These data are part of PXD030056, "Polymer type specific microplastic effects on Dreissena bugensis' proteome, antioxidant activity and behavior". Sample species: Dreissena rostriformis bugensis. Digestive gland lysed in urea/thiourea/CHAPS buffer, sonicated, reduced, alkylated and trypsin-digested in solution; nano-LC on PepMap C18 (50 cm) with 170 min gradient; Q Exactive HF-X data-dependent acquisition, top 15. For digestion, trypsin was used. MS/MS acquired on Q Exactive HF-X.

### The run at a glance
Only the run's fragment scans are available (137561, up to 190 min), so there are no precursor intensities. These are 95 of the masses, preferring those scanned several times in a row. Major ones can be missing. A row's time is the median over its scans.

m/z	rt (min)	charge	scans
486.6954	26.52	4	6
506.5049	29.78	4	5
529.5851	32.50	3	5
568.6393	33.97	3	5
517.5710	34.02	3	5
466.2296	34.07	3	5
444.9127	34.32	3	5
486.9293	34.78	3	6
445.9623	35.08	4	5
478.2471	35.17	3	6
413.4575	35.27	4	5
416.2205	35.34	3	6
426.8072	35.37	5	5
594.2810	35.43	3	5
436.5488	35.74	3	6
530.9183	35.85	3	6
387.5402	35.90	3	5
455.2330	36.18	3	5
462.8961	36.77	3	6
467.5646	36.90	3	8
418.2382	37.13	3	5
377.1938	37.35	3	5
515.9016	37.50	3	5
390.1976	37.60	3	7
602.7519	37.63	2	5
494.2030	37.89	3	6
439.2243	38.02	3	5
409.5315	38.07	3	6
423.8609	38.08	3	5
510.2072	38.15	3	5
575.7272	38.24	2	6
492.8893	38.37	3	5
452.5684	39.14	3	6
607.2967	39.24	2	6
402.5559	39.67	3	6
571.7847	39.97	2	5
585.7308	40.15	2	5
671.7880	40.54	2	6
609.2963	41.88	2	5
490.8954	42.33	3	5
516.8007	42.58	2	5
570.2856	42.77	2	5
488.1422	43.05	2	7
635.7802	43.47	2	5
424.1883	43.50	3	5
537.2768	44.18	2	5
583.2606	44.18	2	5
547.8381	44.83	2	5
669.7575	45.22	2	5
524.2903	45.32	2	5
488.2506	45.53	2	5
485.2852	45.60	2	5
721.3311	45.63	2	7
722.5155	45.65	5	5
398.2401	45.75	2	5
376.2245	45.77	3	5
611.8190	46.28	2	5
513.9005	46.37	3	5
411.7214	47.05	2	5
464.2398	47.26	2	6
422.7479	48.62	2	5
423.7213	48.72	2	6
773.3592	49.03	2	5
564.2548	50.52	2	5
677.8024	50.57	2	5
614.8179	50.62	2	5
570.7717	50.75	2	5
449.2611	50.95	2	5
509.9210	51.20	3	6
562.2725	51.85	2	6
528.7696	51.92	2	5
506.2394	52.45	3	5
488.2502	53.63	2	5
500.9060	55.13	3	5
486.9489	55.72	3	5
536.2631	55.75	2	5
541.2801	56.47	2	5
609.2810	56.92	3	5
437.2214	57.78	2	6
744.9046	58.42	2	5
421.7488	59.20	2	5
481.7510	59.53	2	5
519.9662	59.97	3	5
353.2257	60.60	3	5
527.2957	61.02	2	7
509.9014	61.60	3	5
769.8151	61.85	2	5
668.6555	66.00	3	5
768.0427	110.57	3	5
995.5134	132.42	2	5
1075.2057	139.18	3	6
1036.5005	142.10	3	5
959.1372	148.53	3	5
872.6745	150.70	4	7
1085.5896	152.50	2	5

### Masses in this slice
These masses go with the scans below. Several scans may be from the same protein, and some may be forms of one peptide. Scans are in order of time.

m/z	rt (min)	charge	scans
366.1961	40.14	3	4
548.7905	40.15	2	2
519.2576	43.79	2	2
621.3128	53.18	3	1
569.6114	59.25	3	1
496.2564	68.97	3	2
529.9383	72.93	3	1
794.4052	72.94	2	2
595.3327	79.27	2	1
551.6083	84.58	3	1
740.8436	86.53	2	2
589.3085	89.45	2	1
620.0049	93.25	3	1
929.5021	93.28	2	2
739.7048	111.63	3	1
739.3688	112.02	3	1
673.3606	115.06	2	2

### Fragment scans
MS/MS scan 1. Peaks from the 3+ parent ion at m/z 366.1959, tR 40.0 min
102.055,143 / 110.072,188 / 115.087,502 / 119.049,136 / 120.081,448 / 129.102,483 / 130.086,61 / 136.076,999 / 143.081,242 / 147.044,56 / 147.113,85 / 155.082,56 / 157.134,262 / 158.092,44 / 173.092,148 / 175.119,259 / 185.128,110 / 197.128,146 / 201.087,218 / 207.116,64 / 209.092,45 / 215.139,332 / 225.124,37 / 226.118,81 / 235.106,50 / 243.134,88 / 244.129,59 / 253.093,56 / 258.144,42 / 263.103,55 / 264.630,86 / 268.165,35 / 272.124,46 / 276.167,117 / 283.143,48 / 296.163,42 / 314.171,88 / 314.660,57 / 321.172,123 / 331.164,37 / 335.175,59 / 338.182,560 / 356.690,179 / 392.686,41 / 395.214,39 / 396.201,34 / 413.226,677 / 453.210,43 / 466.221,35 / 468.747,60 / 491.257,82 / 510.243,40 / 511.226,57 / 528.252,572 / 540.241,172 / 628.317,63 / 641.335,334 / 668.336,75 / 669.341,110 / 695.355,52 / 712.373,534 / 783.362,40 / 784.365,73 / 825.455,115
Fragment assignments: 102.06: Imm-E, 110.07: Imm-H, 115.09: a2, 143.08: b2, 157.13: internal LA-CO, 158.09: y1-NH3, 173.09: internal AE-CO, 175.12: y1, 185.13: internal LA, 201.09: internal AE, 207.12: y3++, 215.14: internal EL-CO, 225.12: internal EL-H2O, 243.13: internal EL, 244.13: a3, 253.09: internal DH, 264.63: y4++, 272.12: b3, 276.17: y2, 296.16: internal AEL-H2O, 314.17: internal AEL, 321.17: y5++, 356.69: y6++, 395.21: y3-H2O, 396.20: y3-NH3, 413.23: y3, 468.75: y8-H2O++, 510.24: y4-H2O, 511.23: y4-NH3, 528.25: y4, 641.34: y5, 712.37: y6, 825.46: y7
Best candidate: AAELAIDHTR, near certain, 99%

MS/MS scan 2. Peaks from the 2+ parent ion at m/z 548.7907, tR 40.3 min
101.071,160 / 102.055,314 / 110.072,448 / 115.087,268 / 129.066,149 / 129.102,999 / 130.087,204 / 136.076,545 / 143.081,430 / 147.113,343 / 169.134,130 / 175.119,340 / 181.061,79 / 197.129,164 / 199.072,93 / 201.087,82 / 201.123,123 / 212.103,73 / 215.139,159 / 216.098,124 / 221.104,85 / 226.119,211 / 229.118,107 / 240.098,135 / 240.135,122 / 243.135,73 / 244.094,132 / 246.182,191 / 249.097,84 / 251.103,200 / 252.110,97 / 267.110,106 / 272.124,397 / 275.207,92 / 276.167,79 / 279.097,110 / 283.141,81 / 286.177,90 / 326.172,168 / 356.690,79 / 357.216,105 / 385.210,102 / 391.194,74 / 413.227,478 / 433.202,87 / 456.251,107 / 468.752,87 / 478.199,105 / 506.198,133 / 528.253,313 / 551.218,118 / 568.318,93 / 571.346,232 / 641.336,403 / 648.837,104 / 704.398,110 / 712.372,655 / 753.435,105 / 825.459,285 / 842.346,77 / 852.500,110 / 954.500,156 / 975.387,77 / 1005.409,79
The same neutral mass as scan 1, at another charge and at about the same time. Shared peaks include scan 1's y1, y2, y3, y4, y5, y6, y6++ and y7.
Fragment assignments: 102.06: Imm-E, 110.07: Imm-H, 115.09: a2, 143.08: b2, 175.12: y1, 272.12: b3, 276.17: y2, 356.69: y6++, 357.22: a4, 385.21: b4, 413.23: y3, 456.25: b5, 468.75: y8-H2O++, 528.25: y4, 641.34: y5, 712.37: y6, 825.46: y7, 954.50: y8
Best candidate: AAELAIDHTR, near certain, 99%

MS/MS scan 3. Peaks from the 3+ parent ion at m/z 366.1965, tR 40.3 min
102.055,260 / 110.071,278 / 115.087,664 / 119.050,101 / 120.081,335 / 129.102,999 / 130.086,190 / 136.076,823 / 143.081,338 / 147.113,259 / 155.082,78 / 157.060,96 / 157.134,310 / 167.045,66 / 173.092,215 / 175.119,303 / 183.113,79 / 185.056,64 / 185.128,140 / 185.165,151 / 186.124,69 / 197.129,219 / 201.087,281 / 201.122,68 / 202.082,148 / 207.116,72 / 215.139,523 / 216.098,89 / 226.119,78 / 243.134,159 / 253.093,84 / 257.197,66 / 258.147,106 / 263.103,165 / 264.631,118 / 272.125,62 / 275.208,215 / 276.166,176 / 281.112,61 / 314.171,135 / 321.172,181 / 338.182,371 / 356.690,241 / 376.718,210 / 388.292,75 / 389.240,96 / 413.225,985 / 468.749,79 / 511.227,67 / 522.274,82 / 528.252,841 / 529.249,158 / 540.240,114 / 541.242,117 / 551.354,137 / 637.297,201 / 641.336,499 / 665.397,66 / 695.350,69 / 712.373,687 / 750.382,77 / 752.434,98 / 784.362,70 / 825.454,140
Same neutral mass as scan 2, at another charge and at about the same time. Recurring here: that scan's y1, y2, y3, y4, y5, y6, y6++ and y7.
Fragment assignments: 102.06: Imm-E, 110.07: Imm-H, 115.09: a2, 143.08: b2, 157.13: internal LA-CO, 173.09: internal AE-CO, 175.12: y1, 185.13: internal LA, 201.09: internal AE, 207.12: y3++, 215.14: internal EL-CO, 243.13: internal EL, 253.09: internal DH, 264.63: y4++, 272.13: b3, 276.17: y2, 314.17: internal AEL, 321.17: y5++, 356.69: y6++, 413.23: y3, 468.75: y8-H2O++, 511.23: y4-NH3, 528.25: y4, 641.34: y5, 695.35: y6-NH3, 712.37: y6, 825.45: y7
Best candidate: AAELAIDHTR, near certain, 99%

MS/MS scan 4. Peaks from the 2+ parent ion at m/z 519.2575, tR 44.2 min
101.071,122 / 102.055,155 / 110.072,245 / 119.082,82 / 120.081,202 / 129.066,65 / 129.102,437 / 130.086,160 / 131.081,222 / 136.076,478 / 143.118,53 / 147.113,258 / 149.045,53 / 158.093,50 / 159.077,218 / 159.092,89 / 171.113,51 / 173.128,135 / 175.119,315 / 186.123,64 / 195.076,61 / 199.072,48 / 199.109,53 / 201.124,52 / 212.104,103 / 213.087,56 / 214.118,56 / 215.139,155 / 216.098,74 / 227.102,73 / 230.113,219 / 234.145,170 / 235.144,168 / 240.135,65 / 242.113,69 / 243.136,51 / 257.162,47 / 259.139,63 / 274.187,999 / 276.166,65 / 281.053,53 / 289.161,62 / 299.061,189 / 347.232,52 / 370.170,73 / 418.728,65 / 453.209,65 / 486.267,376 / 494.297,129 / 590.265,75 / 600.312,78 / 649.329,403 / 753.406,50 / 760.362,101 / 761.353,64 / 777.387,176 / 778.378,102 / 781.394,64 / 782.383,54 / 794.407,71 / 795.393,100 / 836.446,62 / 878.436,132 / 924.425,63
Fragment assignments: 101.07: Imm-Q, 102.06: Imm-E, 136.08: Imm-Y, 158.09: y1-NH3, 175.12: y1, 214.12: a3, 242.11: b3, 259.14: y2-NH3, 276.17: y2, 370.17: b4, 649.33: y5-H2O, 761.35: b7, 777.39: y6-H2O, 778.38: y6-NH3, 795.39: y6
Best candidate: SPGQVYETR via the M+1 peak, very likely, 95%

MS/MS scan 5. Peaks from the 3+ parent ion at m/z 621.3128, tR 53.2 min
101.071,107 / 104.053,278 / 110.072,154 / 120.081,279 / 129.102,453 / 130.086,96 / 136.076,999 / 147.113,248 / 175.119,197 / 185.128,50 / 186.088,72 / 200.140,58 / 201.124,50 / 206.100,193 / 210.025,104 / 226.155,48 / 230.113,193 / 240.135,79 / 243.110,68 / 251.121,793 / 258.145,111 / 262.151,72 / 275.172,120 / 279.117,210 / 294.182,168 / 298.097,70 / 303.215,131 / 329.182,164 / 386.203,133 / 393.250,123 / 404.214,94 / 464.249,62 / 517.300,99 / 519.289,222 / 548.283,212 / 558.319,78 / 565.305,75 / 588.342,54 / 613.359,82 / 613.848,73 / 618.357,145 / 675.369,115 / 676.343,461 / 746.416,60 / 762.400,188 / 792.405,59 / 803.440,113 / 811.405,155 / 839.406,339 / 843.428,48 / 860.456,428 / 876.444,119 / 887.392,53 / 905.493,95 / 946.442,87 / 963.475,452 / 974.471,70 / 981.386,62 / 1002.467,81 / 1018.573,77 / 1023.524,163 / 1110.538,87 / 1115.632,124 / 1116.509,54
Fragment assignments: 101.07: Imm-Q, 136.08: Imm-Y, 175.12: y1, 243.11: internal GGQ, 303.22: y2, 519.29: y4, 548.28: b4, 618.36: y5, 676.34: b5, 746.42: y6, 803.44: y7, 811.41: a6, 839.41: b6, 843.43: y8-NH3, 860.46: y8, 974.47: a7, 1002.47: b7, 1023.52: y9, 1116.51: b9
Best candidate: RLYDQYYGGQVSEKR, near certain, 99%

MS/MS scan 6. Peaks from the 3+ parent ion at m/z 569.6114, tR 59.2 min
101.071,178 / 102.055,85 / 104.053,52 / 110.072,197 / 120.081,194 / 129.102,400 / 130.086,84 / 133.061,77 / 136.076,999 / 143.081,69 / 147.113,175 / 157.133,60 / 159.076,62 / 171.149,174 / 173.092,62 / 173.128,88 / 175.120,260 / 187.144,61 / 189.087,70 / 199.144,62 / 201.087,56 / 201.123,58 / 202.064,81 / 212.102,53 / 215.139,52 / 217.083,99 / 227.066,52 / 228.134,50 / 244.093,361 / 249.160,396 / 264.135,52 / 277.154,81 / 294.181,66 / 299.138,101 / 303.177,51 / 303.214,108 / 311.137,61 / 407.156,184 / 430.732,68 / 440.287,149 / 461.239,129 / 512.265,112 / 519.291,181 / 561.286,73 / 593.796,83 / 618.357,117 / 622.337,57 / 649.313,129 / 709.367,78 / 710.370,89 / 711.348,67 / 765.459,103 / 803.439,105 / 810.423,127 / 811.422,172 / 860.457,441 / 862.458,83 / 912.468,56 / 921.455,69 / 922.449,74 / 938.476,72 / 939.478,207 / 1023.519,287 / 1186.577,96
Fragment assignments: 101.07: Imm-Q, 102.06: Imm-E, 136.08: Imm-Y, 175.12: y1, 189.09: internal SE-CO, 217.08: internal SE, 228.13: internal QV, 244.09: internal DQ, 249.16: a2, 277.15: b2, 303.21: y2, 407.16: internal YDQ, 430.73: y8++, 512.27: y9++, 519.29: y4, 593.80: y10++, 618.36: y5, 649.31: y11-NH3++, 803.44: y7, 860.46: y8, 1023.52: y9, 1186.58: y10
Best candidate: LYDQYYGGQVSEKR via the M+1 peak, near certain, 99%

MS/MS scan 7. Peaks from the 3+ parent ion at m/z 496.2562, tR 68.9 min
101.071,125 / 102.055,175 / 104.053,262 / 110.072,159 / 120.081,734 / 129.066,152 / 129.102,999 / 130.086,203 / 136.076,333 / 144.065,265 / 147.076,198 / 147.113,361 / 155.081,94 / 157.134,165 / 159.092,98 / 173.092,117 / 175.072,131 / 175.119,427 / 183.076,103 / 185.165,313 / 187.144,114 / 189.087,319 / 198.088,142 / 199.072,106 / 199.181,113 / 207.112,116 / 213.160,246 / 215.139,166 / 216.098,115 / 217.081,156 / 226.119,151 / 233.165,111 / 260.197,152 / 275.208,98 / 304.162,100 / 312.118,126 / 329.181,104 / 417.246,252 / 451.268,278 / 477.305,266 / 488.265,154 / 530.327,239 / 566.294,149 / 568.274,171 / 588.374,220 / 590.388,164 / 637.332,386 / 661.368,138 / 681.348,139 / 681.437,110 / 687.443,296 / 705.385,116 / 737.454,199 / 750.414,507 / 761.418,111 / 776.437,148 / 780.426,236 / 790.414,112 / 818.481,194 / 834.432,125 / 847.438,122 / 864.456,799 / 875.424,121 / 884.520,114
Fragment assignments: 101.07: Imm-Q, 120.08: Imm-F, 129.10: y1-H2O, 130.09: y1-NH3, 147.11: y1, 189.09: a2, 199.07: b2-H2O, 217.08: b2, 275.21: y2, 477.31: y4, 590.39: y5, 737.45: y6, 884.52: y7
Best candidate: DTNGSQFFITTKK, very likely, 90%

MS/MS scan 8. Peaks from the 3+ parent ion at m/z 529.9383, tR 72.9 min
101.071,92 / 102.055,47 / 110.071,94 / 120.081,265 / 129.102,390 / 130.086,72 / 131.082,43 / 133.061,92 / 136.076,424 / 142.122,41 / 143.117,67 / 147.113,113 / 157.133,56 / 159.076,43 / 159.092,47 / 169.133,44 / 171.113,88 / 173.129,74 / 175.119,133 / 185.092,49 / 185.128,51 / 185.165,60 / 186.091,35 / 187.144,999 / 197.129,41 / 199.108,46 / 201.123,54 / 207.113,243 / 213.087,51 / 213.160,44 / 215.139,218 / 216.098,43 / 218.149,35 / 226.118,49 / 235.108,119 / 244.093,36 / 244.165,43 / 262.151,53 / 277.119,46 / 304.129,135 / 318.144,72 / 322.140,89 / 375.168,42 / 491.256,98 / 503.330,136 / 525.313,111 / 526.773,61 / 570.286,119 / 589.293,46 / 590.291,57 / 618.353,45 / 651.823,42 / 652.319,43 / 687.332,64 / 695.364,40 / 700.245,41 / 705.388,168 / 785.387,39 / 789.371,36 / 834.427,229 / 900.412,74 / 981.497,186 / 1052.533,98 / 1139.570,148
Fragment assignments: 102.06: Imm-E, 120.08: Imm-F, 131.08: internal SA-CO, 136.08: Imm-Y, 157.13: internal IA-CO, 159.08: internal SA, 173.13: internal IS-CO, 175.12: y1, 185.13: internal IA, 187.14: a2, 197.13: b2-H2O, 201.12: internal IS, 207.11: internal AY-CO, 215.14: b2, 235.11: internal AY, 262.15: y2, 277.12: internal FE, 304.13: internal AYS-H2O, 322.14: internal AYS, 491.26: y8++, 503.33: y4, 526.77: y9++, 570.29: y10++, 589.29: b6-H2O, 618.35: y5, 651.82: y11++, 652.32: y11++ 13C, 687.33: y12++, 705.39: y6, 834.43: y7, 981.50: y8, 1052.53: y9, 1139.57: y10
Best candidate: TIAYSAFESDKISR, near certain, 99%

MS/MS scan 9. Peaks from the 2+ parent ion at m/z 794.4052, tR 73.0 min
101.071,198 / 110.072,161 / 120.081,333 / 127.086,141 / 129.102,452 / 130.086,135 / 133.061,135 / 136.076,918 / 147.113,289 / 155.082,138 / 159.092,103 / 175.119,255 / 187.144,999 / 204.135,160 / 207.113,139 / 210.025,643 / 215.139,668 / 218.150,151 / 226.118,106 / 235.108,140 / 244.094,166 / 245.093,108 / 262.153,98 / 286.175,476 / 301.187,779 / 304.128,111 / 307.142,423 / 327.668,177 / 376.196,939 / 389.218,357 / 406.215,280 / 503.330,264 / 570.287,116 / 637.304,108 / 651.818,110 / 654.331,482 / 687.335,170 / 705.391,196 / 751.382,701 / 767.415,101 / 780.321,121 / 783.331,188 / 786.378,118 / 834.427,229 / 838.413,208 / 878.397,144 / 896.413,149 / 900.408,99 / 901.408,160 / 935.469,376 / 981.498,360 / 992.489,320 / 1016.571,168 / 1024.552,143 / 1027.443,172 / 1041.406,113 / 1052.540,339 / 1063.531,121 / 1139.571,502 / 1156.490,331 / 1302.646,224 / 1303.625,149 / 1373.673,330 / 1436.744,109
The same neutral mass as scan 8, at another charge and at about the same time. Shared peaks include scan 8's y6, y7, y8, y9, y10, y10++, y11++ and y12++.
Fragment assignments: 120.08: Imm-F, 136.08: Imm-Y, 175.12: y1, 187.14: a2, 215.14: b2, 262.15: y2, 286.18: b3, 503.33: y4, 570.29: y10++, 651.82: y11++, 687.34: y12++, 705.39: y6, 834.43: y7, 981.50: y8, 1052.54: y9, 1139.57: y10, 1302.65: y11, 1373.67: y12
Best candidate: TIAYSAFESDKISR, near certain, 99%

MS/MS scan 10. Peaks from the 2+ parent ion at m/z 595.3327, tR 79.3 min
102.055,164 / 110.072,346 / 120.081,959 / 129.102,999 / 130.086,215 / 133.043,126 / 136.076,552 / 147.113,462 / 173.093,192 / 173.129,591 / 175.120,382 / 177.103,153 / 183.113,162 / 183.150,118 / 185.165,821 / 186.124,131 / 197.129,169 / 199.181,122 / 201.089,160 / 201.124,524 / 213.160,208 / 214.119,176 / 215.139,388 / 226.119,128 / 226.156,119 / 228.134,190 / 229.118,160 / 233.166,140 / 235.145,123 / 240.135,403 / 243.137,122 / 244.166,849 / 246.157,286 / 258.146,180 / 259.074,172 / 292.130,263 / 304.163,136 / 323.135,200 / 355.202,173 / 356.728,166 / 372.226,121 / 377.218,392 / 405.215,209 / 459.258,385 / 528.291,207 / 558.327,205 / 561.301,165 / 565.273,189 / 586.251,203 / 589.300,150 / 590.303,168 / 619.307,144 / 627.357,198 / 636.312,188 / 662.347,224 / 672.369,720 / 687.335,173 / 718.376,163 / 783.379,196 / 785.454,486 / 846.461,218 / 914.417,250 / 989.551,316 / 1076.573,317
Fragment assignments: 120.08: Imm-F, 129.10: y1-H2O, 130.09: y1-NH3, 147.11: y1, 173.13: a2, 183.11: b2-H2O, 186.12: internal NV-CO, 201.12: b2, 214.12: internal NV, 226.12: internal QP, 226.16: y2-H2O, 228.13: internal IN, 240.14: b3-H2O, 244.17: y2, 258.15: b3, 292.13: internal SGF, 355.20: y3-NH3, 372.23: y3, 377.22: a4, 405.22: b4, 459.26: y4, 558.33: y5, 672.37: y6, 785.45: y7, 989.55: y9, 1076.57: y10
Best candidate: LSGFINVSQPK, near certain, 99%

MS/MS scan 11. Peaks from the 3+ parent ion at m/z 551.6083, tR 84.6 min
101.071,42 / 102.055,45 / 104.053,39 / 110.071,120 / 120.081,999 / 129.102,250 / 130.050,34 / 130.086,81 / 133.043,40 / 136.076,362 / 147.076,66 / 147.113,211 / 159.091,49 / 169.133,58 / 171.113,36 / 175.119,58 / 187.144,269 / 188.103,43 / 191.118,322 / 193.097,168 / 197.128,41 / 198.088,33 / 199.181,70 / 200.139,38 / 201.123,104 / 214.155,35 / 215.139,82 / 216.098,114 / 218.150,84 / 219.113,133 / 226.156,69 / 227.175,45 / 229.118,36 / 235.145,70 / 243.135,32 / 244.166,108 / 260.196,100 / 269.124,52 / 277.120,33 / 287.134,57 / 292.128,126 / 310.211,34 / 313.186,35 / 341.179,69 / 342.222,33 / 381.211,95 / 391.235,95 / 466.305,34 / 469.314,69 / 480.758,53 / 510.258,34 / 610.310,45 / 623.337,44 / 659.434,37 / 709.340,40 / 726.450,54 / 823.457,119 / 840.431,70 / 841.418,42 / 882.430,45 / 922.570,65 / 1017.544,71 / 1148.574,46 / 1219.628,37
Fragment assignments: 102.06: Imm-E, 104.05: Imm-M, 110.07: Imm-H, 120.08: Imm-F, 129.10: y1-H2O, 130.09: y1-NH3, 136.08: Imm-Y, 147.11: y1, 188.10: internal NT-CO, 191.12: a2, 198.09: internal NT-H2O, 199.18: internal LL-CO, 200.14: y2-H2O, 201.12: y2-NH3, 215.14: internal LE-CO, 216.10: internal NT, 218.15: y2, 219.11: b2, 227.18: internal LL, 243.14: internal LE, 269.12: internal ANT-H2O, 287.13: internal ANT, 381.21: y3, 510.26: y4, 610.31: y11++, 623.34: y5, 709.34: b13-H2O++, 1148.57: y10, 1219.63: y11
Best candidate: FANTAM[+15.9949]GHALLEYAK, very likely, 95%

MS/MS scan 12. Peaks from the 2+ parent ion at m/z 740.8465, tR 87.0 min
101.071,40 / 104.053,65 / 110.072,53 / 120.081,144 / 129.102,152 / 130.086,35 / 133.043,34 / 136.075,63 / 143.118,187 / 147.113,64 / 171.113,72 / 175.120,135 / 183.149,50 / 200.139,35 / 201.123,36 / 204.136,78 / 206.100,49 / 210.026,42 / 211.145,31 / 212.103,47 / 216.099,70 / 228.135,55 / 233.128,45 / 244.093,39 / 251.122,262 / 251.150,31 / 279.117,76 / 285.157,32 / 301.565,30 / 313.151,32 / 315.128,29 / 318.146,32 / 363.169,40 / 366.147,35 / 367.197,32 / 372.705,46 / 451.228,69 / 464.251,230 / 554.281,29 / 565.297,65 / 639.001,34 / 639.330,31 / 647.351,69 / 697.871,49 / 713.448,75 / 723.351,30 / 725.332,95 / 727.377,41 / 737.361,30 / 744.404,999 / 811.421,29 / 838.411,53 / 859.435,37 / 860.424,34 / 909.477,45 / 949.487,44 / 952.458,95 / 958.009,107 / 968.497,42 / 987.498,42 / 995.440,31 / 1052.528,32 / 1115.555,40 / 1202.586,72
Fragment assignments: 101.07: Imm-Q, 104.05: Imm-M, 120.08: Imm-F, 175.12: y1, 216.10: internal SGA, 244.09: internal QD, 251.12: a2, 279.12: b2, 315.13: internal AQD, 363.17: internal FSGA, 366.15: b3, 372.71: y6++, 451.23: y3, 647.35: y5, 727.38: y6-NH3, 744.40: y6, 859.44: y7, 987.50: y8, 1115.56: y10, 1202.59: y11
Best candidate: MFSGAQDPPVFER, near certain, 99%
Likely also present: GLNPNTTDKDLVNLC[+57.0215]TPYGK (3+, m/z 740.70): 147.11: y1, 171.11: b2, 204.14: y2, 285.16: b3, 367.20: y3, 464.25: y4, 565.30: y5, 725.33: y6, 838.41: y7, 952.46: y8

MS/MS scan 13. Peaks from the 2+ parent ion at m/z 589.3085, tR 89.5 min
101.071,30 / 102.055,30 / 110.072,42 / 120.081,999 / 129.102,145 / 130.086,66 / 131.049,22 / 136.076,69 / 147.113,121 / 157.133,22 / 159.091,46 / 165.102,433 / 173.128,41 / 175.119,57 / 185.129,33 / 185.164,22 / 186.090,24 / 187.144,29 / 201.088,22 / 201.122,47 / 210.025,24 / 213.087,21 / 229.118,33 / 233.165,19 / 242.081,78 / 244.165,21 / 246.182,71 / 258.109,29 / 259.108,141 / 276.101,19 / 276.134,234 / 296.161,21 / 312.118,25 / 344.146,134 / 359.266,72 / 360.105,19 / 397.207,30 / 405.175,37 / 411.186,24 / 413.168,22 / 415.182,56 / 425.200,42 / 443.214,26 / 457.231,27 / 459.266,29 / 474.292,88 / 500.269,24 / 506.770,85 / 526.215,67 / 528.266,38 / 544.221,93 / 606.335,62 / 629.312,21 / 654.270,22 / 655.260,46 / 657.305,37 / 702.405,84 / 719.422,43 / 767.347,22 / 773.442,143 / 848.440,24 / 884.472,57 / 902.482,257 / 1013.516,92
Fragment assignments: 101.07: Imm-Q, 102.06: Imm-E, 120.08: Imm-F, 129.10: y1-H2O, 130.09: y1-NH3, 147.11: y1, 157.13: internal AI-CO, 185.13: internal AI, 201.09: internal EA, 201.12: internal ID-CO, 229.12: internal ID, 246.18: y2, 258.11: internal QE, 259.11: b2-NH3, 276.13: b2, 344.15: internal IDD, 359.27: y3, 405.18: b3, 415.18: internal AIDD, 443.21: internal DDLV, 457.23: internal IDDL, 474.29: y4, 506.77: y9-H2O++, 702.41: y6, 773.44: y7, 884.47: y8-H2O, 902.48: y8, 1013.52: y9-NH3
Best candidate: FQEAIDDLVK, near certain, 99%

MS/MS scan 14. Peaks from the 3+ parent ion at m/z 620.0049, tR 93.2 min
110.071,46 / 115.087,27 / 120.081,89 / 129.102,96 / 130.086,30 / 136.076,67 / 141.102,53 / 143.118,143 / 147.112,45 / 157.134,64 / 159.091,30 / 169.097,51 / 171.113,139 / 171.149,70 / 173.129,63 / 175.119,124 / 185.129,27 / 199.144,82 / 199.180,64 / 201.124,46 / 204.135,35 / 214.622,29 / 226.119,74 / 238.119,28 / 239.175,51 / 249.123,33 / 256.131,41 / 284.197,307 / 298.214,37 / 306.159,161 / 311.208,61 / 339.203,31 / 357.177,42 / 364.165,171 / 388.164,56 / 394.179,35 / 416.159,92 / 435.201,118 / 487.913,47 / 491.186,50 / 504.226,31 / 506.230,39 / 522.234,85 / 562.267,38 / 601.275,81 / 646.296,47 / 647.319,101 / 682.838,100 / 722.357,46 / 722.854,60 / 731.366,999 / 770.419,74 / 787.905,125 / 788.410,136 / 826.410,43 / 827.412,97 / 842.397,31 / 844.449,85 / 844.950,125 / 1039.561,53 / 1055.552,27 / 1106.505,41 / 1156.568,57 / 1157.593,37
Fragment assignments: 136.08: Imm-Y, 141.10: internal PA-CO, 143.12: a2, 169.10: internal PA, 171.11: b2, 175.12: y1, 226.12: internal PAG, 284.20: b3, 306.16: y2, 339.20: internal IPAG, 435.20: y3, 562.27: y9++, 646.30: y5, 647.32: y11++, 682.84: y12++, 722.36: y13-H2O++, 722.85: y13-NH3++, 731.37: y13++, 787.91: y14++, 788.41: y14++ 13C, 842.40: y7-NH3, 844.45: y15++, 844.95: y15++ 13C, 1106.51: y9-NH3
Best candidate: GIIIPAGITYGRPNEMR, near certain, 99%

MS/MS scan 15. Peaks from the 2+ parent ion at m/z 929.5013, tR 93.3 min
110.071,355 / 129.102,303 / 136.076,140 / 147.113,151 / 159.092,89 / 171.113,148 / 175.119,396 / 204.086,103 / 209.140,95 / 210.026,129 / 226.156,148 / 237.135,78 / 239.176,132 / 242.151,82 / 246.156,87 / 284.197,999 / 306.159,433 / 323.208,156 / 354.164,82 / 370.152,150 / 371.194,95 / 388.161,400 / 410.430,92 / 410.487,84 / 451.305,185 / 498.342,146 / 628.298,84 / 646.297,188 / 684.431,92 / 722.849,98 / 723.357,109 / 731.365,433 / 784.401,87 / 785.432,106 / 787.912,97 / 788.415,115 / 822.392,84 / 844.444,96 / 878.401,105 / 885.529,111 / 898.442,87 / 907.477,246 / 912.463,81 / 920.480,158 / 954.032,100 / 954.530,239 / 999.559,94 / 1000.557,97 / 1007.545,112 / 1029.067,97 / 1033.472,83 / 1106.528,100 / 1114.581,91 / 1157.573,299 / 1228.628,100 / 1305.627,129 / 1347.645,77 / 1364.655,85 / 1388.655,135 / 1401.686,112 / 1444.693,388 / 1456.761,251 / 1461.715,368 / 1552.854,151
The same neutral mass as scan 14, in a different charge state and at about the same time. Shared peaks include that scan's b2, b3, y1, y2, y5, y13++, y14++ and y15++.
Fragment assignments: 136.08: Imm-Y, 171.11: b2, 175.12: y1, 242.15: internal AGI, 284.20: b3, 306.16: y2, 646.30: y5, 722.85: y13-NH3++, 723.36: y13-NH3++ 13C, 731.37: y13++, 787.91: y14++, 788.42: y14++ 13C, 844.44: y15++, 1347.65: y12-NH3, 1444.69: y13-NH3, 1461.72: y13, 1552.85: b15
Best candidate: GIIIPAGITYGRPNEMR, very likely, 90%

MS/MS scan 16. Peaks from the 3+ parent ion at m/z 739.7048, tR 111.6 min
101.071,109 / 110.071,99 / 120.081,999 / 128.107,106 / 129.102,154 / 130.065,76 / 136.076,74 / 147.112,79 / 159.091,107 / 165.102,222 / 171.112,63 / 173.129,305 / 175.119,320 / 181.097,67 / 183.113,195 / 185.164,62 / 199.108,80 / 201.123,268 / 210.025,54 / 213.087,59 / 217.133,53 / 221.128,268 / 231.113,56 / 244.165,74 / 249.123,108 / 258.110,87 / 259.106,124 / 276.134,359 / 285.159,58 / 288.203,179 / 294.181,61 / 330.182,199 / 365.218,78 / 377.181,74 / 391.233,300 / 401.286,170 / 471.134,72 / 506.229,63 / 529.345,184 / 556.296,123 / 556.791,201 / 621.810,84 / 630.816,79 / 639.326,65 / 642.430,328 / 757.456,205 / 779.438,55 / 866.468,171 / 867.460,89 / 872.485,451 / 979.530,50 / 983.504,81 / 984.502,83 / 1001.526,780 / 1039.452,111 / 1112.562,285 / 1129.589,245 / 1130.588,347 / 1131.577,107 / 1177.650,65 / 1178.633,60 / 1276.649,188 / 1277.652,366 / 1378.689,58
Fragment assignments: 110.07: Imm-H, 120.08: Imm-F, 129.10: y1-H2O, 147.11: y1, 159.09: Imm-W, 259.11: b4, 294.18: y2, 391.23: y3, 779.44: y7, 866.47: y8, 979.53: y9, 1039.45: b11, 1177.65: y11
Best candidate: GGGSSEALHGWPTISSSTLPFK via the M+1 peak, very likely, 90%

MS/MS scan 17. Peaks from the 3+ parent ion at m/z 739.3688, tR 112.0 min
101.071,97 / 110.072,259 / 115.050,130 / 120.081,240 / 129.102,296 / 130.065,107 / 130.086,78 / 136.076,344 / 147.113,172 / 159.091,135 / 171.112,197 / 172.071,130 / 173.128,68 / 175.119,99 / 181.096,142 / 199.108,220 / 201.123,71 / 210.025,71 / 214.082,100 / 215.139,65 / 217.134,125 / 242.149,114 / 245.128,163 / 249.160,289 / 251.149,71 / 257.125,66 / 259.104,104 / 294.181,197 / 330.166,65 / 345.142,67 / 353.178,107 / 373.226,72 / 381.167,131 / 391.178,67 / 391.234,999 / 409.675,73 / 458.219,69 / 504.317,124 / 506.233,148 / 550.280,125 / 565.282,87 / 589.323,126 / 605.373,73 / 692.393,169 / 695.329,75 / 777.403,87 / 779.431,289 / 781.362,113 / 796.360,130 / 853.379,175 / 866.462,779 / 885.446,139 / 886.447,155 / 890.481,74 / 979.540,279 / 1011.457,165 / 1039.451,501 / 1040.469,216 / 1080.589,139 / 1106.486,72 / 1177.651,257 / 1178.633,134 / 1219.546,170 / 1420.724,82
Fragment assignments: 110.07: Imm-H, 115.05: b2, 120.08: Imm-F, 129.10: y1-H2O, 130.09: y1-NH3, 147.11: y1, 159.09: Imm-W, 171.11: internal PT-CO, 172.07: b3, 173.13: internal IS-CO, 181.10: internal PT-H2O, 199.11: internal PT, 201.12: internal IS, 215.14: internal TI, 217.13: internal PF-CO, 245.13: internal PF, 251.15: internal LH, 259.10: b4, 294.18: y2, 373.23: y3-H2O, 381.17: internal HGW, 391.23: y3, 504.32: y4, 589.32: y11++, 605.37: y5, 692.39: y6, 779.43: y7, 796.36: b9, 853.38: b10, 866.46: y8, 979.54: y9, 1011.46: a11, 1039.45: b11, 1080.59: y10, 1177.65: y11, 1219.55: b13-H2O, 1420.72: y13
Best candidate: GGGSSEALHGWPTISSSTLPFK, near certain, 99%

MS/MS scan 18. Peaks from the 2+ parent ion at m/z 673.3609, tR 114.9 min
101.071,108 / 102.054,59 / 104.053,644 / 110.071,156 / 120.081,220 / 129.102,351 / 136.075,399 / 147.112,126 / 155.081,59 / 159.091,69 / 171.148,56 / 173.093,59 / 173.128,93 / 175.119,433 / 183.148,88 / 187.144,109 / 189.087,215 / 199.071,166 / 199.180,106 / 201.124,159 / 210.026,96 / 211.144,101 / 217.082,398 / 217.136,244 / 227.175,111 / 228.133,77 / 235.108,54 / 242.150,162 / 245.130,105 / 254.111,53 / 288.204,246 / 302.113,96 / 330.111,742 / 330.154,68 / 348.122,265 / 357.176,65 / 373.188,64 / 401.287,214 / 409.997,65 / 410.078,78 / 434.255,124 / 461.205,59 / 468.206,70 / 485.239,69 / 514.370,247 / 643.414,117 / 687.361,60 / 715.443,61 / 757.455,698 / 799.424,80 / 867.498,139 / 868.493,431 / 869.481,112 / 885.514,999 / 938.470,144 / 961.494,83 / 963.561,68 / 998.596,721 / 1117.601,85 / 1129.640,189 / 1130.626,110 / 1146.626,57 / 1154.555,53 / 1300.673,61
Fragment assignments: 101.07: Imm-Q, 102.05: Imm-E, 104.05: Imm-M, 175.12: y1, 189.09: a2, 199.07: b2-H2O, 199.18: internal LL-CO, 217.08: b2, 217.14: internal ML-CO, 227.18: internal LL, 242.15: internal LQ, 245.13: internal ML, 288.20: y2, 330.11: b3-H2O, 348.12: b3, 357.18: internal NEL, 373.19: internal MLQ, 401.29: y3, 434.26: y7-H2O++, 461.21: b4, 514.37: y4, 643.41: y5, 757.46: y6, 867.50: y7-H2O, 868.49: y7-NH3, 885.51: y7, 998.60: y8, 1129.64: y9
Best candidate: DTMLQNELLLR, near certain, 99%

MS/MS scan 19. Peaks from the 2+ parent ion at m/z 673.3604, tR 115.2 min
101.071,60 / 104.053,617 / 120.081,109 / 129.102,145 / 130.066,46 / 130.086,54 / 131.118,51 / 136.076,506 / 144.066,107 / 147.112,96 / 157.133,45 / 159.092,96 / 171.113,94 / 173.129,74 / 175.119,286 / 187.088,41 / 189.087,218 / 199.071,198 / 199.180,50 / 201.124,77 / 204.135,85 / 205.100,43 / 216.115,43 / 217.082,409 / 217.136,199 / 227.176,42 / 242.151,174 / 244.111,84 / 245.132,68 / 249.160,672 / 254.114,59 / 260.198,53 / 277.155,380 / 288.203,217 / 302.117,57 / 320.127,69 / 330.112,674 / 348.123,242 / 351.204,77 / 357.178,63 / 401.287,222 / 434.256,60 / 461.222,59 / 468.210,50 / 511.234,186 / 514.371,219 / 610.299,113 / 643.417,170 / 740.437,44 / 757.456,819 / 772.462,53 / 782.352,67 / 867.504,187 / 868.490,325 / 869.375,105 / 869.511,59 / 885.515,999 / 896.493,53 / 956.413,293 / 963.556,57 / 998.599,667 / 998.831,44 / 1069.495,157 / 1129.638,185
Same precursor as scan 18 and at about the same time. Shared peaks include that scan's y2, y3, y4, y5, y6, y7, y8 and y9.
Fragment assignments: 101.07: Imm-Q, 104.05: Imm-M, 175.12: y1, 189.09: a2, 199.07: b2-H2O, 199.18: internal LL-CO, 217.08: b2, 217.14: internal ML-CO, 227.18: internal LL, 242.15: internal LQ, 245.13: internal ML, 288.20: y2, 320.13: a3, 330.11: b3-H2O, 348.12: b3, 357.18: internal NEL, 401.29: y3, 434.26: y7-H2O++, 514.37: y4, 643.42: y5, 740.44: y6-NH3, 757.46: y6, 867.50: y7-H2O, 868.49: y7-NH3, 885.52: y7, 998.60: y8, 1129.64: y9
Best candidate: DTMLQNELLLR, near certain, 99%

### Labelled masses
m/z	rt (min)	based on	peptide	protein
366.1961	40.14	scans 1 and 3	AAELAIDHTR	VWFA domain-containing protein (A0A9D3YQP6)
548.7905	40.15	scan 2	AAELAIDHTR	VWFA domain-containing protein (A0A9D3YQP6)
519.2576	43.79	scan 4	SPGQVYETR via the M+1 peak	Cilia- and flagella-associated protein 77 (A0A9D4FB65)
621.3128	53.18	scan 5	RLYDQYYGGQVSEKR	VWFA domain-containing protein (A0A9D3YQP6)
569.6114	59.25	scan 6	LYDQYYGGQVSEKR via the M+1 peak	VWFA domain-containing protein (A0A9D3YQP6)
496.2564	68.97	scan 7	DTNGSQFFITTKK	Peptidyl-prolyl cis-trans isomerase (A0A9D4QN57)
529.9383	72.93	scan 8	TIAYSAFESDKISR	Cilia- and flagella-associated protein 77 (A0A9D4FB65)
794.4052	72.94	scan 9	TIAYSAFESDKISR	Cilia- and flagella-associated protein 77 (A0A9D4FB65)
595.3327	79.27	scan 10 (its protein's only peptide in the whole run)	LSGFINVSQPK	Anamorsin homolog (A0A9D4DYH2) (rests on one peptide)
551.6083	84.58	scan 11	FANTAM[+15.9949]GHALLEYAK	DSBA-like thioredoxin domain-containing protein (A0A9D4JN39)
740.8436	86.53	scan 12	MFSGAQDPPVFER	DSBA-like thioredoxin domain-containing protein (A0A9D4JN39)
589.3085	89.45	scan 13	FQEAIDDLVK	VWFA domain-containing protein (A0A9D3YQP6)
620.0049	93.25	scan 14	GIIIPAGITYGRPNEMR	Cilia- and flagella-associated protein 77 (A0A9D4FB65)
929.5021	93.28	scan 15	GIIIPAGITYGRPNEMR	Cilia- and flagella-associated protein 77 (A0A9D4FB65)
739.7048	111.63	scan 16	GGGSSEALHGWPTISSSTLPFK via the M+1 peak	Cilia- and flagella-associated protein 77 (A0A9D4FB65)
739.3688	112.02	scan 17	GGGSSEALHGWPTISSSTLPFK	Cilia- and flagella-associated protein 77 (A0A9D4FB65)
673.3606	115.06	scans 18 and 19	DTMLQNELLLR	Cilia- and flagella-associated protein 77 (A0A9D4FB65)

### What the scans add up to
- Scans 1, 2, 3, 5, 6 and 13: 4 peptides of VWFA domain-containing protein (DPMN_078501, A0A9D3YQP6, Dreissena polymorpha). These scans cover residues 78-102 and 290-299 of its 479 residues.
- Scans 4, 8, 9, 14, 15, 16, 17, 18 and 19: 5 peptides of Cilia- and flagella-associated protein 77 (DPMN_148602, A0A9D4FB65, Dreissena polymorpha). These scans cover residues 25-35, 45-83, 186-194 and 234-247 of its 261 residues.
- Scans 11 and 12: 2 peptides of DSBA-like thioredoxin domain-containing protein (DPMN_142023, A0A9D4JN39, Dreissena polymorpha). These scans cover residues 67-81 and 164-176 of its 194 residues.